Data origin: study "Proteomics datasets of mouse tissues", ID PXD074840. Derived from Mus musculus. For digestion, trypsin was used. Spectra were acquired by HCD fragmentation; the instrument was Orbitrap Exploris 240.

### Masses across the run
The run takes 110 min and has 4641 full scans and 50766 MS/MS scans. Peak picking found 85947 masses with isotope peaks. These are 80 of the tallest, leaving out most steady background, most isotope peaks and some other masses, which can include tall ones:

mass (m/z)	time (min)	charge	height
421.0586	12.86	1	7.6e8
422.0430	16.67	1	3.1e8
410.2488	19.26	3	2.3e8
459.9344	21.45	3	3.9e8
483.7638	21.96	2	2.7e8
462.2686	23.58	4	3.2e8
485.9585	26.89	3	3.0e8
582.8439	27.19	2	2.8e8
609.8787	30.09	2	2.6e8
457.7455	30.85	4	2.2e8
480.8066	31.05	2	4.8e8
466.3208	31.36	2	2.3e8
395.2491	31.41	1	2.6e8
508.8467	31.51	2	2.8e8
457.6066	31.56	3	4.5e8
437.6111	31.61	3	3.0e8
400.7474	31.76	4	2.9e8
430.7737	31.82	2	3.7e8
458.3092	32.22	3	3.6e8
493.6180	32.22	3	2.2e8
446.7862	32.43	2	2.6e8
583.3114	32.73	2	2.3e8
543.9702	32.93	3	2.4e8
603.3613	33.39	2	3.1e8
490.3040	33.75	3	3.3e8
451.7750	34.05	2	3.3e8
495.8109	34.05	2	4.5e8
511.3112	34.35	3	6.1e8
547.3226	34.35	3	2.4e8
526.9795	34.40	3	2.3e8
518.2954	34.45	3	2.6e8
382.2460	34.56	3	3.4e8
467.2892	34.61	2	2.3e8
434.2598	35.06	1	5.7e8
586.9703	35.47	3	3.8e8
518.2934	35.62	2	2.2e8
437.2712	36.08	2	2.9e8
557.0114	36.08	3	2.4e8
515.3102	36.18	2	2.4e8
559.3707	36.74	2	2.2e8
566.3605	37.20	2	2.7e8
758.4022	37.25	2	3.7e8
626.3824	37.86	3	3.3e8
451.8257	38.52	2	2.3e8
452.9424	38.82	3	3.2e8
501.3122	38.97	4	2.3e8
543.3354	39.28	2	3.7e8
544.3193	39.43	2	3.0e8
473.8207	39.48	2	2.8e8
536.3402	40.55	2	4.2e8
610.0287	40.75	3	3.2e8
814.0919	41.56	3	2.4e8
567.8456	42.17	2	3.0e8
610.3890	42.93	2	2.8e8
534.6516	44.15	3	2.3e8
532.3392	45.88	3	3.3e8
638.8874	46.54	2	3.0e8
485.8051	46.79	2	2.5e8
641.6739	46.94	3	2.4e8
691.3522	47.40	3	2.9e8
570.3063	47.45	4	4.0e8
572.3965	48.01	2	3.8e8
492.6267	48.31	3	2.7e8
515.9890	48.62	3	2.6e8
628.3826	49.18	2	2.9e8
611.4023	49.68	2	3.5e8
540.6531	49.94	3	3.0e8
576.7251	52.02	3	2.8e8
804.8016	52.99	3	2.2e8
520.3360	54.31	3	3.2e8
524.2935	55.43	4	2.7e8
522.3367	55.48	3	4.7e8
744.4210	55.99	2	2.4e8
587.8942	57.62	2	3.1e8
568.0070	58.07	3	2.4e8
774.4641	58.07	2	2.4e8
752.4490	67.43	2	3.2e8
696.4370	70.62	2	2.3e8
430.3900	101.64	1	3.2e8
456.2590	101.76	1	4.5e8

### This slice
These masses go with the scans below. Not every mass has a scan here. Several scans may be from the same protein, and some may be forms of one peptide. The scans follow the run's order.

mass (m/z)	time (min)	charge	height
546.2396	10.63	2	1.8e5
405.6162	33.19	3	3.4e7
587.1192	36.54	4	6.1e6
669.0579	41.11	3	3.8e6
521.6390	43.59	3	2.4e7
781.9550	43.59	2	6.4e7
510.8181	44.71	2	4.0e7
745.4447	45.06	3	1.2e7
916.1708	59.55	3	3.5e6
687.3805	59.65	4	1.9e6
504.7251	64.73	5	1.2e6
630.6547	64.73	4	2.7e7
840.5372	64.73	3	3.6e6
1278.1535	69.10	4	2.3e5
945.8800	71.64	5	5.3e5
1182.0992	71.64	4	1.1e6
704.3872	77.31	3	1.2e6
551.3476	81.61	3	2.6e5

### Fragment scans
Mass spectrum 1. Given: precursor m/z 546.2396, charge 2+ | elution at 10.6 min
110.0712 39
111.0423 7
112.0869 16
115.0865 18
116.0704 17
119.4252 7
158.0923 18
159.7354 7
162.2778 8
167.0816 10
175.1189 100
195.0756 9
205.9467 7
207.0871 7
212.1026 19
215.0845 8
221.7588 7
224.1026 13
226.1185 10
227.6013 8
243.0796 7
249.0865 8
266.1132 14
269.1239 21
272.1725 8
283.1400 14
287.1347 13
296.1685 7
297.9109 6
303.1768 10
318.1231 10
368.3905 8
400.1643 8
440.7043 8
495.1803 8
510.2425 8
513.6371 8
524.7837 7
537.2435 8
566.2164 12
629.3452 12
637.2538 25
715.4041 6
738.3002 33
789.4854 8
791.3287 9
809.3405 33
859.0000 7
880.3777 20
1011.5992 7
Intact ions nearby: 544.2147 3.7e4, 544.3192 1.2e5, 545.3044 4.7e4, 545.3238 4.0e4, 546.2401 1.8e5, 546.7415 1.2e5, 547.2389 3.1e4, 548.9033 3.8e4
Matched peaks: none
Ranked matches: none found

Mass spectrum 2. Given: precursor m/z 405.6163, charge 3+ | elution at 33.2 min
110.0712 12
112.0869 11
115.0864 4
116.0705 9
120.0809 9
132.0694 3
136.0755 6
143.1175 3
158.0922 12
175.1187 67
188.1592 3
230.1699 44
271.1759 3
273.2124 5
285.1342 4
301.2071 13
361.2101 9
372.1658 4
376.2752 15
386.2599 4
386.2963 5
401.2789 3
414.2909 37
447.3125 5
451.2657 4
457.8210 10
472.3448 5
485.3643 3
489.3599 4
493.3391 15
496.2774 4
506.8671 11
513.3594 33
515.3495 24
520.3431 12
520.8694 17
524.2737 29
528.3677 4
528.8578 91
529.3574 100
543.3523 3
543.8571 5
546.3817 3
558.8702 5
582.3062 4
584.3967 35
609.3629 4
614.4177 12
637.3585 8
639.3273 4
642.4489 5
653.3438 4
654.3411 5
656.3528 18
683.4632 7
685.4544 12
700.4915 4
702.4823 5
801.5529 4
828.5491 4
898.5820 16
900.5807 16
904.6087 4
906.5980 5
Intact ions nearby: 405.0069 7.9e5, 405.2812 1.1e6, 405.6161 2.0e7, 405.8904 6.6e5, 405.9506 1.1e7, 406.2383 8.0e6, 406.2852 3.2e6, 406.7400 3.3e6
Matched peaks: immonium R-NH3 at 112.0869; y1-NH3 at 158.0922; y1 at 175.1187; tag ion at 230.1699; a1 at 273.2124; b1 at 301.2071; a2 at 386.2963; y5++ at 401.2789; b2 at 414.2909; y6++ at 457.8210; a3 at 485.3643; b3 at 513.3594; y2-NH3 at 515.3495; b6++ at 520.8694; int(AVK(tmt)) at 528.3677; b4 at 584.3967; y3-NH3 at 614.4177; b5 at 683.4632; y4-NH3 at 685.4544; y4 at 702.4823; y5 at 801.5529
Ranked matches:
  (tmt)-ALVAVK(tmt)R, confident

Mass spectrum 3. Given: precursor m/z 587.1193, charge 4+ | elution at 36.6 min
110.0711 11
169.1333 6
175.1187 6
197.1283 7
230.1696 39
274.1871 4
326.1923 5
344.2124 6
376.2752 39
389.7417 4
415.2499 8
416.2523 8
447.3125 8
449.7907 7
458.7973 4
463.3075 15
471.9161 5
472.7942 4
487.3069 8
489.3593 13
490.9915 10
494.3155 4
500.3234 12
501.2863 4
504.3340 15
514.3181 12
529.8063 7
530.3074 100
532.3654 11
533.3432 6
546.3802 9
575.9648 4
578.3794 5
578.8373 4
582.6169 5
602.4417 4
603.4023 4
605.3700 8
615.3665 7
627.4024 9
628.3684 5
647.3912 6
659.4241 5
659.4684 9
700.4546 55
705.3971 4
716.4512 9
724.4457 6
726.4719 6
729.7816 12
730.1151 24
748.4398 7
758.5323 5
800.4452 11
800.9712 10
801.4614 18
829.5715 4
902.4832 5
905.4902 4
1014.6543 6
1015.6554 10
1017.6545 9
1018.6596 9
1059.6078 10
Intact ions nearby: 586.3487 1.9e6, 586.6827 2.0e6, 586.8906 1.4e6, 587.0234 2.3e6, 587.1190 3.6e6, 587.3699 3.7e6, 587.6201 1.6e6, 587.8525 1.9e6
Matched peaks: tag ion at 230.1696; y1 at 376.2752; y6-H2O++ at 415.2499; b4++ at 449.7907; b8+++ at 500.3234; y3 at 532.3654; b9+++ at 533.3432; p-H2O++++ at 582.6169; b11+++ at 605.3700; y4 at 647.3912; y10++ at 724.4457; y5 at 748.4398
Ranked matches:
  (tmt)-VK(tmt)PDK(tmt)SGVVTDGVK(tmt), confident

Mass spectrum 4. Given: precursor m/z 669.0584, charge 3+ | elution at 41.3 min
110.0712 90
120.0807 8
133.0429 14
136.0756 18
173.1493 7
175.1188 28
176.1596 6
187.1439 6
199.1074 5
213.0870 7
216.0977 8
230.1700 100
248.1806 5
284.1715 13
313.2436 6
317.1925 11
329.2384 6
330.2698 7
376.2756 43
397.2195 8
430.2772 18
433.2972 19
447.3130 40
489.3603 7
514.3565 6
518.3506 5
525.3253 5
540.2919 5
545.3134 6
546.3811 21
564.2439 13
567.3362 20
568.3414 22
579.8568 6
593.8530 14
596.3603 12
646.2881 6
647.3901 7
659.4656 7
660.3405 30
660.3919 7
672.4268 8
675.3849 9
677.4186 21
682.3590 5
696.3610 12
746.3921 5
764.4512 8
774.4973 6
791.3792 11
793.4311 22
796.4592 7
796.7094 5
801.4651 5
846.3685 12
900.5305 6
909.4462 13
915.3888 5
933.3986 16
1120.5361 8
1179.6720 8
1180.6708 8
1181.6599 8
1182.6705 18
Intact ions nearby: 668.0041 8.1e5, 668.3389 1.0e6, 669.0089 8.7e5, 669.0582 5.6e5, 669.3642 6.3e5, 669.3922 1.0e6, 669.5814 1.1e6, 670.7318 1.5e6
Matched peaks: b3 at 216.0977; tag ion at 230.1700; y1 at 376.2756; y2 at 447.3130; y3 at 546.3811; y4 at 659.4656; b5 at 672.4268; y5 at 774.4973; b7 at 900.5305
Ranked matches:
  SAGVK(tmt)VETTEDLVAK(tmt), confident

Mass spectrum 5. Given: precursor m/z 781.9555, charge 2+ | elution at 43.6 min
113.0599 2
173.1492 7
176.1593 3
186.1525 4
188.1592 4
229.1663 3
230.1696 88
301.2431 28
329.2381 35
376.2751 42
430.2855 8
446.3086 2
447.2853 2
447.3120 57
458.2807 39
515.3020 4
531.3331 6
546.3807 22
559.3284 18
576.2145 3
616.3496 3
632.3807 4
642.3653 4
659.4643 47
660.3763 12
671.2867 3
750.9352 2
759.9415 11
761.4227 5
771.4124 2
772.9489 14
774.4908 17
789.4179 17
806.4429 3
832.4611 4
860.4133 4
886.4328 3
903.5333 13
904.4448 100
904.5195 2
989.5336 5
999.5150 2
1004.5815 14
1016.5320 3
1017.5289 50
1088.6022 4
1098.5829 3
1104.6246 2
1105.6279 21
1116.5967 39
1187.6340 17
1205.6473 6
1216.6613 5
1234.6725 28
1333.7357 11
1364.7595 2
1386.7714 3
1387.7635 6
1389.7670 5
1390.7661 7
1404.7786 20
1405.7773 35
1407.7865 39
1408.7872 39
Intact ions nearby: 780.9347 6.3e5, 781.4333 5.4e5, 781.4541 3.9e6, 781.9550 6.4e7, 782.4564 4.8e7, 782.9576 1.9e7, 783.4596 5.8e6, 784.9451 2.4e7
Against scan 4, the neutral mass is about 442.26 Da lighter. Recurring here: scan 4's y1, y2, y3, y4 and y5. Moved by the same mass: that scan's b7 to 458.2807 (b2 here).
Matched peaks: tag ion at 230.1696; a1 at 301.2431; b1 at 329.2381; y1 at 376.2751; a2 at 430.2855; y2 at 447.3120; b2 at 458.2807; a3 at 531.3331; y3 at 546.3807; b3 at 559.3284; a4 at 632.3807; b4-H2O at 642.3653; y4 at 659.4643; b4 at 660.3763; a5 at 761.4227; b5-H2O at 771.4124; p-H2O++ at 772.9489; y5 at 774.4908; b5 at 789.4179; b6-H2O at 886.4328; y6 at 903.5333; b6 at 904.4448; a7 at 989.5336; b7-H2O at 999.5150; y7 at 1004.5815; b7 at 1017.5289; y8-NH3 at 1088.6022; b8-H2O at 1098.5829; y8 at 1105.6279; b8 at 1116.5967; b9 at 1187.6340; y9-H2O at 1216.6613; y9 at 1234.6725
Ranked matches:
  (tmt)-VETTEDLVAK(tmt), confident

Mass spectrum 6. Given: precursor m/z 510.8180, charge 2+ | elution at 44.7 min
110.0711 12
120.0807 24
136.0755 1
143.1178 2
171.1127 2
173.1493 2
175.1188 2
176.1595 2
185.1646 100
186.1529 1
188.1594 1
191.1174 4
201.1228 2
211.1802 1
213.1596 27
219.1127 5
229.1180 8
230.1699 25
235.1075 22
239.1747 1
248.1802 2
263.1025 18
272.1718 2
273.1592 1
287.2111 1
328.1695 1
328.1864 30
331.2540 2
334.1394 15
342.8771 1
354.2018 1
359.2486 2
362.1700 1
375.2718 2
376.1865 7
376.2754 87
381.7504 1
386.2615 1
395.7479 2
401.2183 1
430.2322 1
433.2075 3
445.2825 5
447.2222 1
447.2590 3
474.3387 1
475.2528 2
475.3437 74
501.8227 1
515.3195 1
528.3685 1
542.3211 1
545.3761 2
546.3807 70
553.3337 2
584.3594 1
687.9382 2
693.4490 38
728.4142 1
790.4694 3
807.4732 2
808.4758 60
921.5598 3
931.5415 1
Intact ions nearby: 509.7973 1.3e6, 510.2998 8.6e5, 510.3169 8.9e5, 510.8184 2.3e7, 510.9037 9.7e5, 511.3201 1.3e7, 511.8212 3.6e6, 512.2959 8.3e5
Matched peaks: immonium F at 120.0807; int(AV-CO) at 143.1178; int(AV) at 171.1127; a2 at 185.1646; int(FA-CO) at 191.1174; int(ID-CO) at 201.1228; b2 at 213.1596; int(FA) at 219.1127; int(ID) at 229.1180; tag ion at 230.1699; int(DF-CO) at 235.1075; int(DF) at 263.1025; b3 at 328.1864; int(DFA) at 334.1394; y1-NH3 at 359.2486; int(IDF) at 376.1865; y1 at 376.2754; int(DFAV) at 433.2075; int(IDFA) at 447.2222; a4 at 447.2590; b4 at 475.2528; y2 at 475.3437; y3-H2O at 528.3685; y3 at 546.3807; y4 at 693.4490; y5-H2O at 790.4694; y5 at 808.4758; y6 at 921.5598
Ranked matches:
  VIDFAVK(tmt), confident

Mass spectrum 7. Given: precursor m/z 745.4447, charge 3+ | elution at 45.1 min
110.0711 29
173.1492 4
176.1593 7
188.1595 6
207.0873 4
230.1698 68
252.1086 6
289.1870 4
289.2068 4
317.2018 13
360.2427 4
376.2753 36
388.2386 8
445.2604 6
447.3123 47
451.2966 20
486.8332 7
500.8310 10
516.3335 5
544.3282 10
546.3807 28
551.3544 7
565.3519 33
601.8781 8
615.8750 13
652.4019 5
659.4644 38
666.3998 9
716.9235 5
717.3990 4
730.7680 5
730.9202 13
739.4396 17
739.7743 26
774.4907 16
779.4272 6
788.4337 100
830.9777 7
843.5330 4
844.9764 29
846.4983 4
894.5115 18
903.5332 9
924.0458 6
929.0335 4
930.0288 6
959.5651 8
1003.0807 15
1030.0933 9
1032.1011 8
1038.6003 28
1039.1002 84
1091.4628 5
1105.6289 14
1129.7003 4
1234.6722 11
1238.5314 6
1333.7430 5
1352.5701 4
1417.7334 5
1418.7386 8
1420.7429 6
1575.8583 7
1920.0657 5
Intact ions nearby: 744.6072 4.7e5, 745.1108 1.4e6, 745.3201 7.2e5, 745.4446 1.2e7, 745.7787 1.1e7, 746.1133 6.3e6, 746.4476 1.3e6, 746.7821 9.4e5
Against scan 4, the neutral mass is about 229.16 Da heavier. Recurring here: scan 4's y1, y2, y3, y4 and y5. Moved by the same mass: that scan's b3 to 445.2604, b7 to 1129.7003.
Matched peaks: tag ion at 230.1698; a1 at 289.2068; b1 at 317.2018; a2 at 360.2427; y1 at 376.2753; b2 at 388.2386; b3 at 445.2604; y2 at 447.3123; b5++ at 451.2966; b6++ at 500.8310; a4 at 516.3335; b4 at 544.3282; y3 at 546.3807; b7++ at 565.3519; b8++ at 615.8750; y4 at 659.4644; b9++ at 666.3998; b10++ at 730.9202; p-H2O+++ at 739.4396; p-NH3+++ at 739.7743; y5 at 774.4907; b11-H2O++ at 779.4272; b11++ at 788.4337; b12++ at 844.9764; b13++ at 894.5115; y6 at 903.5332; y13++ at 924.0458; b14++ at 930.0288; y14++ at 959.5651; y8 at 1105.6289; b7 at 1129.7003; y9 at 1234.6722; y10 at 1333.7430; b11 at 1575.8583
Ranked matches:
  (tmt)-SAGVK(tmt)VETTEDLVAK(tmt), confident

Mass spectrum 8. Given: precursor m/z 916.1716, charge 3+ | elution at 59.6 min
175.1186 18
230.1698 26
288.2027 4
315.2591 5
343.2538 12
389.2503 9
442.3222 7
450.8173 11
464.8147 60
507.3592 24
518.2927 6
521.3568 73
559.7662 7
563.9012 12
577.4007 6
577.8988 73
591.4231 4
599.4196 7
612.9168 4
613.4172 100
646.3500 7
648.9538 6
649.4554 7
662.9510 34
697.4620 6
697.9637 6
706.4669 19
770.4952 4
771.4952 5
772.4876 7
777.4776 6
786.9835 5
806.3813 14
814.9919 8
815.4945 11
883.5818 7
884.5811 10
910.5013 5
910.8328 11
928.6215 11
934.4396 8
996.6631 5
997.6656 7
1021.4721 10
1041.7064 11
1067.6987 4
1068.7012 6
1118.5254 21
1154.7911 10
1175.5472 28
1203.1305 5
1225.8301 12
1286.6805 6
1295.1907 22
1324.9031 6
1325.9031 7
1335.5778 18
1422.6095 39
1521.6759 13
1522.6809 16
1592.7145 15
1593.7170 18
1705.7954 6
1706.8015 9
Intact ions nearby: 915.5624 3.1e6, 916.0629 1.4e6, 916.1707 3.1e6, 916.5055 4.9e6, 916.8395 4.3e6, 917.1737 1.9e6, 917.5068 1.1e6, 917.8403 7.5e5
Matched peaks: y1 at 175.1186; tag ion at 230.1698; y2 at 288.2027; a1 at 315.2591; b1 at 343.2538; y3 at 389.2503; b2 at 442.3222; b4++ at 464.8147; y4 at 518.2927; b5++ at 521.3568; y9++ at 559.7662; b6++ at 577.8988; b7++ at 613.4172; y5 at 646.3500; b8++ at 662.9510; b9-H2O++ at 697.4620; b9-H2O++ iso1 at 697.9637; b9++ at 706.4669; b10-H2O++ at 777.4776; y6 at 806.3813; b11++ at 814.9919; b11++ iso1 at 815.4945; p-NH3+++ at 910.5013; p-NH3+++ iso1 at 910.8328; b4 at 928.6215; y7 at 934.4396; y8 at 1021.4721; b5 at 1041.7064; y9 at 1118.5254; b6 at 1154.7911; y10 at 1175.5472; b7 at 1225.8301; b8 at 1324.9031; b8 iso1 at 1325.9031; y11 at 1335.5778; y12 at 1422.6095; y13 at 1521.6759; y13 iso1 at 1522.6809; y14 at 1592.7145; y14 iso1 at 1593.7170; y15 at 1705.7954; y15 iso1 at 1706.8015
Ranked matches:
  (tmt)-LVK(tmt)EIIAVSC(cam)GPSQC(cam)QETIR, confident

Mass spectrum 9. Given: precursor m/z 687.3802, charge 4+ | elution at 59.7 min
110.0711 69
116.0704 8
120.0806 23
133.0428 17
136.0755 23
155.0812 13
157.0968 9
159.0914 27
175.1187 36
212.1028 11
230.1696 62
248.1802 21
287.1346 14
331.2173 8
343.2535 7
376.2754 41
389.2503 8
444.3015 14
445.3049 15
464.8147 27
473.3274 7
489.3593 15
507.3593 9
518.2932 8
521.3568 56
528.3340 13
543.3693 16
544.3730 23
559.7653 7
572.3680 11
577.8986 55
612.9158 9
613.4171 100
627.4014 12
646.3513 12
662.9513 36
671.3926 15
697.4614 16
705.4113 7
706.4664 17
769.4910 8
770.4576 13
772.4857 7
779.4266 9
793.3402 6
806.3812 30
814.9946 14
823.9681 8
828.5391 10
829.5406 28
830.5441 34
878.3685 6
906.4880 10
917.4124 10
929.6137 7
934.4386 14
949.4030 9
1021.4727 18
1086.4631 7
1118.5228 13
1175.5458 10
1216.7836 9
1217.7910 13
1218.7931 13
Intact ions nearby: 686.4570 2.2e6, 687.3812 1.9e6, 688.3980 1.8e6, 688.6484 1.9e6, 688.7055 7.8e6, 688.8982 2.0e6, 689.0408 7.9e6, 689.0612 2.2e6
Same neutral mass as scan 8, in a different charge state and at about the same time. Recurring here: scan 8's y4, y5, y6, y7, y8, y9, y9++ and y10.
Matched peaks: immonium C(cam) at 133.0428; int(GP) at 155.0812; y1 at 175.1187; tag ion at 230.1696; b1 at 343.2535; y3 at 389.2503; b4++ at 464.8147; y4 at 518.2932; b5++ at 521.3568; y9++ at 559.7653; b6++ at 577.8986; b7++ at 613.4171; y5 at 646.3513; b8++ at 662.9513; b9-H2O++ at 697.4614; b9++ at 706.4664; y6 at 806.3812; b11++ at 814.9946; y7-NH3 at 917.4124; y7 at 934.4386; y8 at 1021.4727; y9 at 1118.5228; y10 at 1175.5458
Ranked matches:
  (tmt)-LVK(tmt)EIIAVSC(cam)GPSQC(cam)QETIR, confident

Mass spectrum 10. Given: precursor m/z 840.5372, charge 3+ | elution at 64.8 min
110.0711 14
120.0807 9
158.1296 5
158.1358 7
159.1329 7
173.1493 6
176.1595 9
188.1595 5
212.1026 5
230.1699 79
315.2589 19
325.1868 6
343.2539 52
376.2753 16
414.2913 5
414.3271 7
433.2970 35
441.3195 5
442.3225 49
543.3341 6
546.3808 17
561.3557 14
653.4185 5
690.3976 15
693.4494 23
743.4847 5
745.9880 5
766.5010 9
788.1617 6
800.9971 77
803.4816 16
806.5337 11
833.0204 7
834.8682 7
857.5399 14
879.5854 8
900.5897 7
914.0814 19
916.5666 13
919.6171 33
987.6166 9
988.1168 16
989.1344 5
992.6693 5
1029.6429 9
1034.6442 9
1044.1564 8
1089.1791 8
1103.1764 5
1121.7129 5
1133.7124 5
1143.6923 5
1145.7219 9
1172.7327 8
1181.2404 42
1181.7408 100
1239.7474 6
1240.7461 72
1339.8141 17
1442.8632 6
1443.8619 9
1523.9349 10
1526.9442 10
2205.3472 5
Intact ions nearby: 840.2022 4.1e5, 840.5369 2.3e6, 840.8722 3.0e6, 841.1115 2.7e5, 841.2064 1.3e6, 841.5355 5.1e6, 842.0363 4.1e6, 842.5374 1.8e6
Matched peaks: immonium F at 120.0807; tag ion at 230.1699; a1 at 315.2589; b1 at 343.2539; y1 at 376.2753; b2 at 414.2913; y2 at 433.2970; b3 at 543.3341; y3 at 546.3808; y4 at 693.4494; b7++ at 743.4847; y9++ at 745.9880; b8++ at 800.9971; y5 at 806.5337; p-NH3+++ at 834.8682; b9++ at 857.5399; b4 at 900.5897; b10++ at 914.0814; y6 at 919.6171; b11++ at 987.6166; b11++ iso1 at 988.1168; y11++ at 989.1344; b5 at 1029.6429; y7 at 1034.6442; b12++ at 1044.1564; y13++ at 1089.1791; y8 at 1133.7124
Ranked matches:
  (tmt)-LAEK(tmt)EK(tmt)VDLLFLGK(tmt), confident
Likely also present: (tmt)-IVPNILLEQGK(tmt)/2 at m/z 841.53, with b2 at 442.3225; y3 at 561.3557; b4 at 653.4185; y4 at 690.3976; b5 at 766.5010; y5 at 803.4816; b6 at 879.5854; y6 at 916.5666; b7 at 992.6693; b8 at 1121.7129; y8 at 1143.6923; y9 at 1240.7461; y10 at 1339.8141

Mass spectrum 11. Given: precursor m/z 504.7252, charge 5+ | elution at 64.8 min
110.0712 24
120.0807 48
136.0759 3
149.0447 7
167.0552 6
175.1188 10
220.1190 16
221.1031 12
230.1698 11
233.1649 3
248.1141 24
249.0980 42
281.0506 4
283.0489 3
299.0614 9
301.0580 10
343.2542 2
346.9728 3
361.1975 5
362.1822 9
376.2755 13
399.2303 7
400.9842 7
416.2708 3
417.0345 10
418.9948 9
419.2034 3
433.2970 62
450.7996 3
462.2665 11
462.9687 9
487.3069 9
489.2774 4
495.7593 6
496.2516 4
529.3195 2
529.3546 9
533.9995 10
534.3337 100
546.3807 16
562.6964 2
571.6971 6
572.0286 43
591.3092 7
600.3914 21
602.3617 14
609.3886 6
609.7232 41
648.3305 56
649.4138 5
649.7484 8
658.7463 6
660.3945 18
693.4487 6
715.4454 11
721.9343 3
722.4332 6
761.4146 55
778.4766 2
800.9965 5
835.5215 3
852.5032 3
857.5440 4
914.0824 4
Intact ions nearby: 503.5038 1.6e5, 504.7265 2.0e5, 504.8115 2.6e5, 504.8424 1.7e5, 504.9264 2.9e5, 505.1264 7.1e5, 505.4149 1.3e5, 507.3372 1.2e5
Same neutral mass as scan 10, in a different charge state and at about the same time. Shared peaks include that scan's b1, b8++, b9++, b10++, y1, y2, y3 and y4.
Matched peaks: immonium F at 120.0807; tag ion at 230.1698; b1 at 343.2542; y1 at 376.2755; y2-NH3 at 416.2708; y2 at 433.2970; b4++ at 450.7996; b6+++ at 462.9687; int(EK(tmt)) at 487.3069; y3-NH3 at 529.3546; b8+++ at 534.3337; y3 at 546.3807; b9+++ at 572.0286; b10+++ at 609.7232; b11+++ at 658.7463; y4 at 693.4487; b13+++ at 715.4454; b8++ at 800.9965; b9++ at 857.5440; b10++ at 914.0824
Ranked matches:
  (tmt)-LAEK(tmt)EK(tmt)VDLLFLGK(tmt), confident

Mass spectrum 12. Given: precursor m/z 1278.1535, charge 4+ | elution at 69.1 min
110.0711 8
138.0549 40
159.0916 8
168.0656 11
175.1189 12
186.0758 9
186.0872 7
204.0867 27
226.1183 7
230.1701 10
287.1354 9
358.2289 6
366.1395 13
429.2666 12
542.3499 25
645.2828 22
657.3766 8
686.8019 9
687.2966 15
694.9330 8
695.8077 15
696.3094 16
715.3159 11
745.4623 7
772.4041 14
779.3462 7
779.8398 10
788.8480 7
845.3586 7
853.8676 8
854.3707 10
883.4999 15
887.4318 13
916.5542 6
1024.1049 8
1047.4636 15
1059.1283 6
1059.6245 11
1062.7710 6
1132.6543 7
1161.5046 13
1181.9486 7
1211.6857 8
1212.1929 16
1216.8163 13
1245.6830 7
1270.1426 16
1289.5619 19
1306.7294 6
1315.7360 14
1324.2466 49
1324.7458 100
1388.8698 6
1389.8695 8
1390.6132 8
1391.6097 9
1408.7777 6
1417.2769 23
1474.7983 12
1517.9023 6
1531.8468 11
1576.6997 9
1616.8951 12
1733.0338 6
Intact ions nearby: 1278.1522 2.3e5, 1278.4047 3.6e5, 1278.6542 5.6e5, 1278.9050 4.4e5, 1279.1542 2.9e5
Matched peaks: immonium W at 159.0916; y1 at 175.1189; tag ion at 230.1701; y2-NH3 at 287.1354; b1 at 358.2289; b2 at 429.2666; b3 at 542.3499; b4 at 657.3766; y8++ at 694.9330; b5 at 772.4041; b6 at 887.4318; b7 at 1047.4636; y15++ at 1059.1283; y15++ iso1 at 1059.6245; y16++ at 1132.6543; b8 at 1161.5046; y18++ at 1211.6857; y18++ iso1 at 1212.1929; y6 at 1216.8163; b9 at 1289.5619; y20-NH3++ at 1315.7360; y20++ at 1324.2466; y20++ iso1 at 1324.7458; y8 at 1388.8698; y8 iso1 at 1389.8695; b10 at 1390.6132; b10 iso1 at 1391.6097; y21-NH3++ at 1408.7777; y21++ at 1417.2769; y22++ at 1474.7983; y9 at 1517.9023
Ranked matches:
  (tmt)-QAIDDDC(cam)NQTGQMTAGLLDWPQGTFASQVTLEGDK(tmt)VK(tmt)VER, confident

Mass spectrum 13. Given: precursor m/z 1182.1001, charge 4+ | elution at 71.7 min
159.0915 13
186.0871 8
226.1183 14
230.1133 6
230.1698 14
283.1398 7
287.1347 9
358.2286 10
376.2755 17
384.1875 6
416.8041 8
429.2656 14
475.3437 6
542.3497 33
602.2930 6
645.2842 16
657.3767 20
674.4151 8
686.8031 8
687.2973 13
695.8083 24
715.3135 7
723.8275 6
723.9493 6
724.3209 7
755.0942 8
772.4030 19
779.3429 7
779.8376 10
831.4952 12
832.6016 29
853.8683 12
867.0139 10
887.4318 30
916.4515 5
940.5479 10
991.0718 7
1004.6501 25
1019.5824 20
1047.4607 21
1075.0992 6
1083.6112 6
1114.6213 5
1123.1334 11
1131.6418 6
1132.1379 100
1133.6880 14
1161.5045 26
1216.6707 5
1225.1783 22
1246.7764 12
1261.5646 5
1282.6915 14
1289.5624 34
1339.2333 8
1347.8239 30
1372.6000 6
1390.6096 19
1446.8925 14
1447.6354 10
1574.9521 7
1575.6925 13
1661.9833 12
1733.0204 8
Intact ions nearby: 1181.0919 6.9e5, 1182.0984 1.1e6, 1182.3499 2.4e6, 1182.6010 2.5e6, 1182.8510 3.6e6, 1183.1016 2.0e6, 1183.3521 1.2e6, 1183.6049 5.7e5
Relative to scan 12, the neutral mass is about 384.21 Da lighter. Shared peaks include that scan's b3, b4, b5, b6, b7, b8, b9 and b10. Shifted by that mass, divided by the ion's charge: that scan's y6 to 832.6016 (y3 here), y8 to 1004.6501 (y5 here), y9 to 1133.6880 (y6 here), y15++ to 867.0139 (y12++ here), y16++ to 940.5479 (y13++ here).
Matched peaks: immonium W at 159.0915; int(GQ) at 186.0871; int(PQ) at 226.1183; int(QT) at 230.1133; tag ion at 230.1698; int(PQG) at 283.1398; int(QTG) at 287.1347; b1 at 358.2286; y1 at 376.2755; int(PQGT) at 384.1875; y3++ at 416.8041; b2 at 429.2656; y2 at 475.3437; b3 at 542.3497; int(PQGTFA) at 602.2930; b4 at 657.3767; y8++ at 674.4151; y9++ at 723.9493; y17+++ at 755.0942; b5 at 772.4030; y11++ at 831.4952; y3 at 832.6016; y12++ at 867.0139; b6 at 887.4318; y13++ at 940.5479; y14++ at 991.0718; y5 at 1004.6501; y15++ at 1019.5824; b7 at 1047.4607; y16-NH3++ at 1075.0992; y16++ at 1083.6112; y17-H2O++ at 1123.1334; y17++ at 1132.1379; y6 at 1133.6880; b8 at 1161.5045; y18-NH3++ at 1216.6707; y18++ at 1225.1783; y7 at 1246.7764; a9 at 1261.5646; y19++ at 1282.6915; b9 at 1289.5624; y20++ at 1339.2333; y8 at 1347.8239; b10-H2O at 1372.6000; b10 at 1390.6096; y9 at 1446.8925; b11 at 1447.6354; y10 at 1574.9521; b12 at 1575.6925; y11 at 1661.9833; y12 at 1733.0204
Ranked matches:
  (tmt)-QAIDDDC(cam)NQTGQMTAGLLDWPQGTFASQVTLEGDK(tmt)VK(tmt), confident

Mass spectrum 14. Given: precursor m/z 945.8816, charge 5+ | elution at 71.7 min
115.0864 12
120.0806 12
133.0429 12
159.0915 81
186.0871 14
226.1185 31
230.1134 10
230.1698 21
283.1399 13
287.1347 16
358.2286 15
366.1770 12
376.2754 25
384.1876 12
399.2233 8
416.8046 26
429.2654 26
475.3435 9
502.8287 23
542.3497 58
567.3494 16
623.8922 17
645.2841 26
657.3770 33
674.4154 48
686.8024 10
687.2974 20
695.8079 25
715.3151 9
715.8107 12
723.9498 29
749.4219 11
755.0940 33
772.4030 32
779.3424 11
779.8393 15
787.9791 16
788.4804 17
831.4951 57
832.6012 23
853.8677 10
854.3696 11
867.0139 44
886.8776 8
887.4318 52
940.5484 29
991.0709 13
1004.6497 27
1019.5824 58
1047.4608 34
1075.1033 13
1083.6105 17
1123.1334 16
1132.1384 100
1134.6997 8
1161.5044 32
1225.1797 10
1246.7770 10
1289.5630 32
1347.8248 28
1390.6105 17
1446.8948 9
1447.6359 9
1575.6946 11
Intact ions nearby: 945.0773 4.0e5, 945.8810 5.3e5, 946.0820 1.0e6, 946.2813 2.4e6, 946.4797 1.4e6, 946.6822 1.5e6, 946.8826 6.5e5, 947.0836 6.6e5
Same neutral mass as scan 13, at another charge and at about the same time. Recurring here: scan 13's y12++, y13++, y14++, y15++, y16++, y17++, y17+++ and y18++.
Matched peaks: immonium F at 120.0806; immonium C(cam) at 133.0429; immonium W at 159.0915; int(GQ) at 186.0871; int(PQ) at 226.1185; int(QT) at 230.1134; tag ion at 230.1698; int(PQG) at 283.1399; int(QTG) at 287.1347; b1 at 358.2286; y1 at 376.2754; int(PQGT) at 384.1876; int(GLLD) at 399.2233; y3++ at 416.8046; b2 at 429.2654; y2 at 475.3435; y5++ at 502.8287; b3 at 542.3497; y6++ at 567.3494; y7++ at 623.8922; b4 at 657.3770; y8++ at 674.4154; y9++ at 723.9498; y17+++ at 755.0940; b5 at 772.4030; y10++ at 787.9791; y10++ iso1 at 788.4804; y11++ at 831.4951; y3 at 832.6012; y12++ at 867.0139; b6 at 887.4318; y13++ at 940.5484; y14++ at 991.0709; y5 at 1004.6497; y15++ at 1019.5824; b7 at 1047.4608; y16-NH3++ at 1075.1033; y16++ at 1083.6105; y17-H2O++ at 1123.1334; y17++ at 1132.1384; b8 at 1161.5044; y18++ at 1225.1797; y7 at 1246.7770; b9 at 1289.5630; y8 at 1347.8248; b10 at 1390.6105; y9 at 1446.8948; b11 at 1447.6359; b12 at 1575.6946
Ranked matches:
  (tmt)-QAIDDDC(cam)NQTGQMTAGLLDWPQGTFASQVTLEGDK(tmt)VK(tmt), confident

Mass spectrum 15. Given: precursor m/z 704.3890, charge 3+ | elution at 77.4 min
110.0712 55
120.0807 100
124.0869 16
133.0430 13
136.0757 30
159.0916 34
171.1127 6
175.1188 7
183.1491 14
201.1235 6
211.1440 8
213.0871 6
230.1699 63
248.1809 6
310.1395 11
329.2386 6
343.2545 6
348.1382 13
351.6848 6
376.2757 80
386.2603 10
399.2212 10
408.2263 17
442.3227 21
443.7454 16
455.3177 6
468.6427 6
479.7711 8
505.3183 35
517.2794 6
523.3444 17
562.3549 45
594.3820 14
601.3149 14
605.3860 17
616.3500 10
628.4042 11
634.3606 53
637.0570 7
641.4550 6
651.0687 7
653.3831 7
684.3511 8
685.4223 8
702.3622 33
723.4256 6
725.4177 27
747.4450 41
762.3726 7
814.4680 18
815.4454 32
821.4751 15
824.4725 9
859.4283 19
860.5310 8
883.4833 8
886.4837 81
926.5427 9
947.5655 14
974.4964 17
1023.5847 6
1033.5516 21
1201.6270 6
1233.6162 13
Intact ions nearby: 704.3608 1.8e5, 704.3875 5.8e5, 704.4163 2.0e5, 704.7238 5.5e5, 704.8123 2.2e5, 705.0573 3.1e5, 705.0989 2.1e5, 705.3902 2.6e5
Matched peaks: immonium F at 120.0807; int(SL) at 201.1235; tag ion at 230.1699; y1 at 376.2757; y2 at 505.3183; b4 at 601.3149; y3-H2O at 616.3500; y3 at 634.3606; b5-H2O at 684.3511; b5 at 702.3622; y4 at 747.4450; b6 at 815.4454; y5 at 860.5310; b7 at 886.4837; y6 at 947.5655; b8 at 1033.5516; b10-H2O at 1233.6162
Ranked matches:
  (tmt)-QGADTLAFMSLLEEK(tmt), confident

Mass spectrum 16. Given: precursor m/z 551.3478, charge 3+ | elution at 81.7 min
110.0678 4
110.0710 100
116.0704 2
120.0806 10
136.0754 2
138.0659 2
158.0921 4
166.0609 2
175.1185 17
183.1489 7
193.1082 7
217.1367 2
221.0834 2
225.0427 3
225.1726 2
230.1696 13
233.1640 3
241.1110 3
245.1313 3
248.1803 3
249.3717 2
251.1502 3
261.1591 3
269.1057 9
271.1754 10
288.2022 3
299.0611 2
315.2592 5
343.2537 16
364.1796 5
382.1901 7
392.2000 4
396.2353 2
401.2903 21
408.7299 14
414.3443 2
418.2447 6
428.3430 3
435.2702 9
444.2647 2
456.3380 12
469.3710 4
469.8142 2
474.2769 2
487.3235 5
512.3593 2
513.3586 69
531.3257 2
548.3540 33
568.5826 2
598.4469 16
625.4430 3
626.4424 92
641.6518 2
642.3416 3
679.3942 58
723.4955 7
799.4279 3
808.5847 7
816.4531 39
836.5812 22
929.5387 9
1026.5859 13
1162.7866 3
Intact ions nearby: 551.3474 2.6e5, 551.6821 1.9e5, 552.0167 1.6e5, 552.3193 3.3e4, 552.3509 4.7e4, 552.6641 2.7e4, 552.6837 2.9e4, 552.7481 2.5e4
Matched peaks: immonium H at 110.0710; immonium F at 120.0806; y1-NH3 at 158.0921; y1 at 175.1185; int(ML-CO) at 217.1367; tag ion at 230.1696; int(LF-CO) at 233.1640; int(HM-CO) at 241.1110; int(ML) at 245.1313; int(IH) at 251.1502; int(LF) at 261.1591; int(HM) at 269.1057; y2-NH3 at 271.1754; y2 at 288.2022; a1 at 315.2592; b1 at 343.2537; int(IHM) at 382.1901; int(MLF) at 392.2000; y6++ at 408.7299; y3-NH3 at 418.2447; a2 at 428.3430; y3 at 435.2702; b2 at 456.3380; b7++ at 487.3235; b3 at 513.3586; y4-NH3 at 531.3257; y4 at 548.3540; a4 at 598.4469; b4 at 626.4424; y5 at 679.3942; b5 at 723.4955; y6-NH3 at 799.4279; a6 at 808.5847; y6 at 816.4531; b6 at 836.5812; y7 at 929.5387; y8 at 1026.5859
Ranked matches:
  (tmt)-LIGLPIHMLFLR, confident

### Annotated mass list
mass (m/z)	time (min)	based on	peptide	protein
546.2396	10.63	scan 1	unlabelled	-
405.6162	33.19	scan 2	(tmt)-ALVAVK(tmt)R	Etfb
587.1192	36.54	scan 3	(tmt)-VK(tmt)PDK(tmt)SGVVTDGVK(tmt)	Etfb
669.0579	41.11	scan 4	SAGVK(tmt)VETTEDLVAK(tmt)	Etfb
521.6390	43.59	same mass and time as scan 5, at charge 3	(tmt)-VETTEDLVAK(tmt)	Etfb
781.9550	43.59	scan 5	(tmt)-VETTEDLVAK(tmt)	Etfb
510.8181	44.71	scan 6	VIDFAVK(tmt)	Etfb
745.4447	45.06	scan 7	(tmt)-SAGVK(tmt)VETTEDLVAK(tmt)	Etfb
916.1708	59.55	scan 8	(tmt)-LVK(tmt)EIIAVSC(cam)GPSQC(cam)QETIR	Etfb
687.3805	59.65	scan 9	(tmt)-LVK(tmt)EIIAVSC(cam)GPSQC(cam)QETIR	Etfb
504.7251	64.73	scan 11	(tmt)-LAEK(tmt)EK(tmt)VDLLFLGK(tmt)	Etfb
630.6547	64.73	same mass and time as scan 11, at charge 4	(tmt)-LAEK(tmt)EK(tmt)VDLLFLGK(tmt)	Etfb
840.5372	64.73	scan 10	(tmt)-LAEK(tmt)EK(tmt)VDLLFLGK(tmt)	Etfb
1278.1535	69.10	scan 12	(tmt)-QAIDDDC(cam)NQTGQMTAGLLDWPQGTFASQVTLEGDK(tmt)VK(tmt)VER	Etfb
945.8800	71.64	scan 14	(tmt)-QAIDDDC(cam)NQTGQMTAGLLDWPQGTFASQVTLEGDK(tmt)VK(tmt)	Etfb
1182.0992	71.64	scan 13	(tmt)-QAIDDDC(cam)NQTGQMTAGLLDWPQGTFASQVTLEGDK(tmt)VK(tmt)	Etfb
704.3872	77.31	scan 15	(tmt)-QGADTLAFMSLLEEK(tmt)	Mtx1
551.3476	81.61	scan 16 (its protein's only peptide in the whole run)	(tmt)-LIGLPIHMLFLR	Uncharacterized protein (Q3UM69) (rests on one peptide)

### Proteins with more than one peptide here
- Scans 2, 3, 4, 5, 6, 7, 8, 9, 10, 11, 12, 13 and 14: 9 peptides of Electron transfer flavoprotein subunit beta (Etfb, Q9DCW4). These scans cover residues 6-19, 22-35, 57-76, 111-164 and 234-248 of its 255 residues.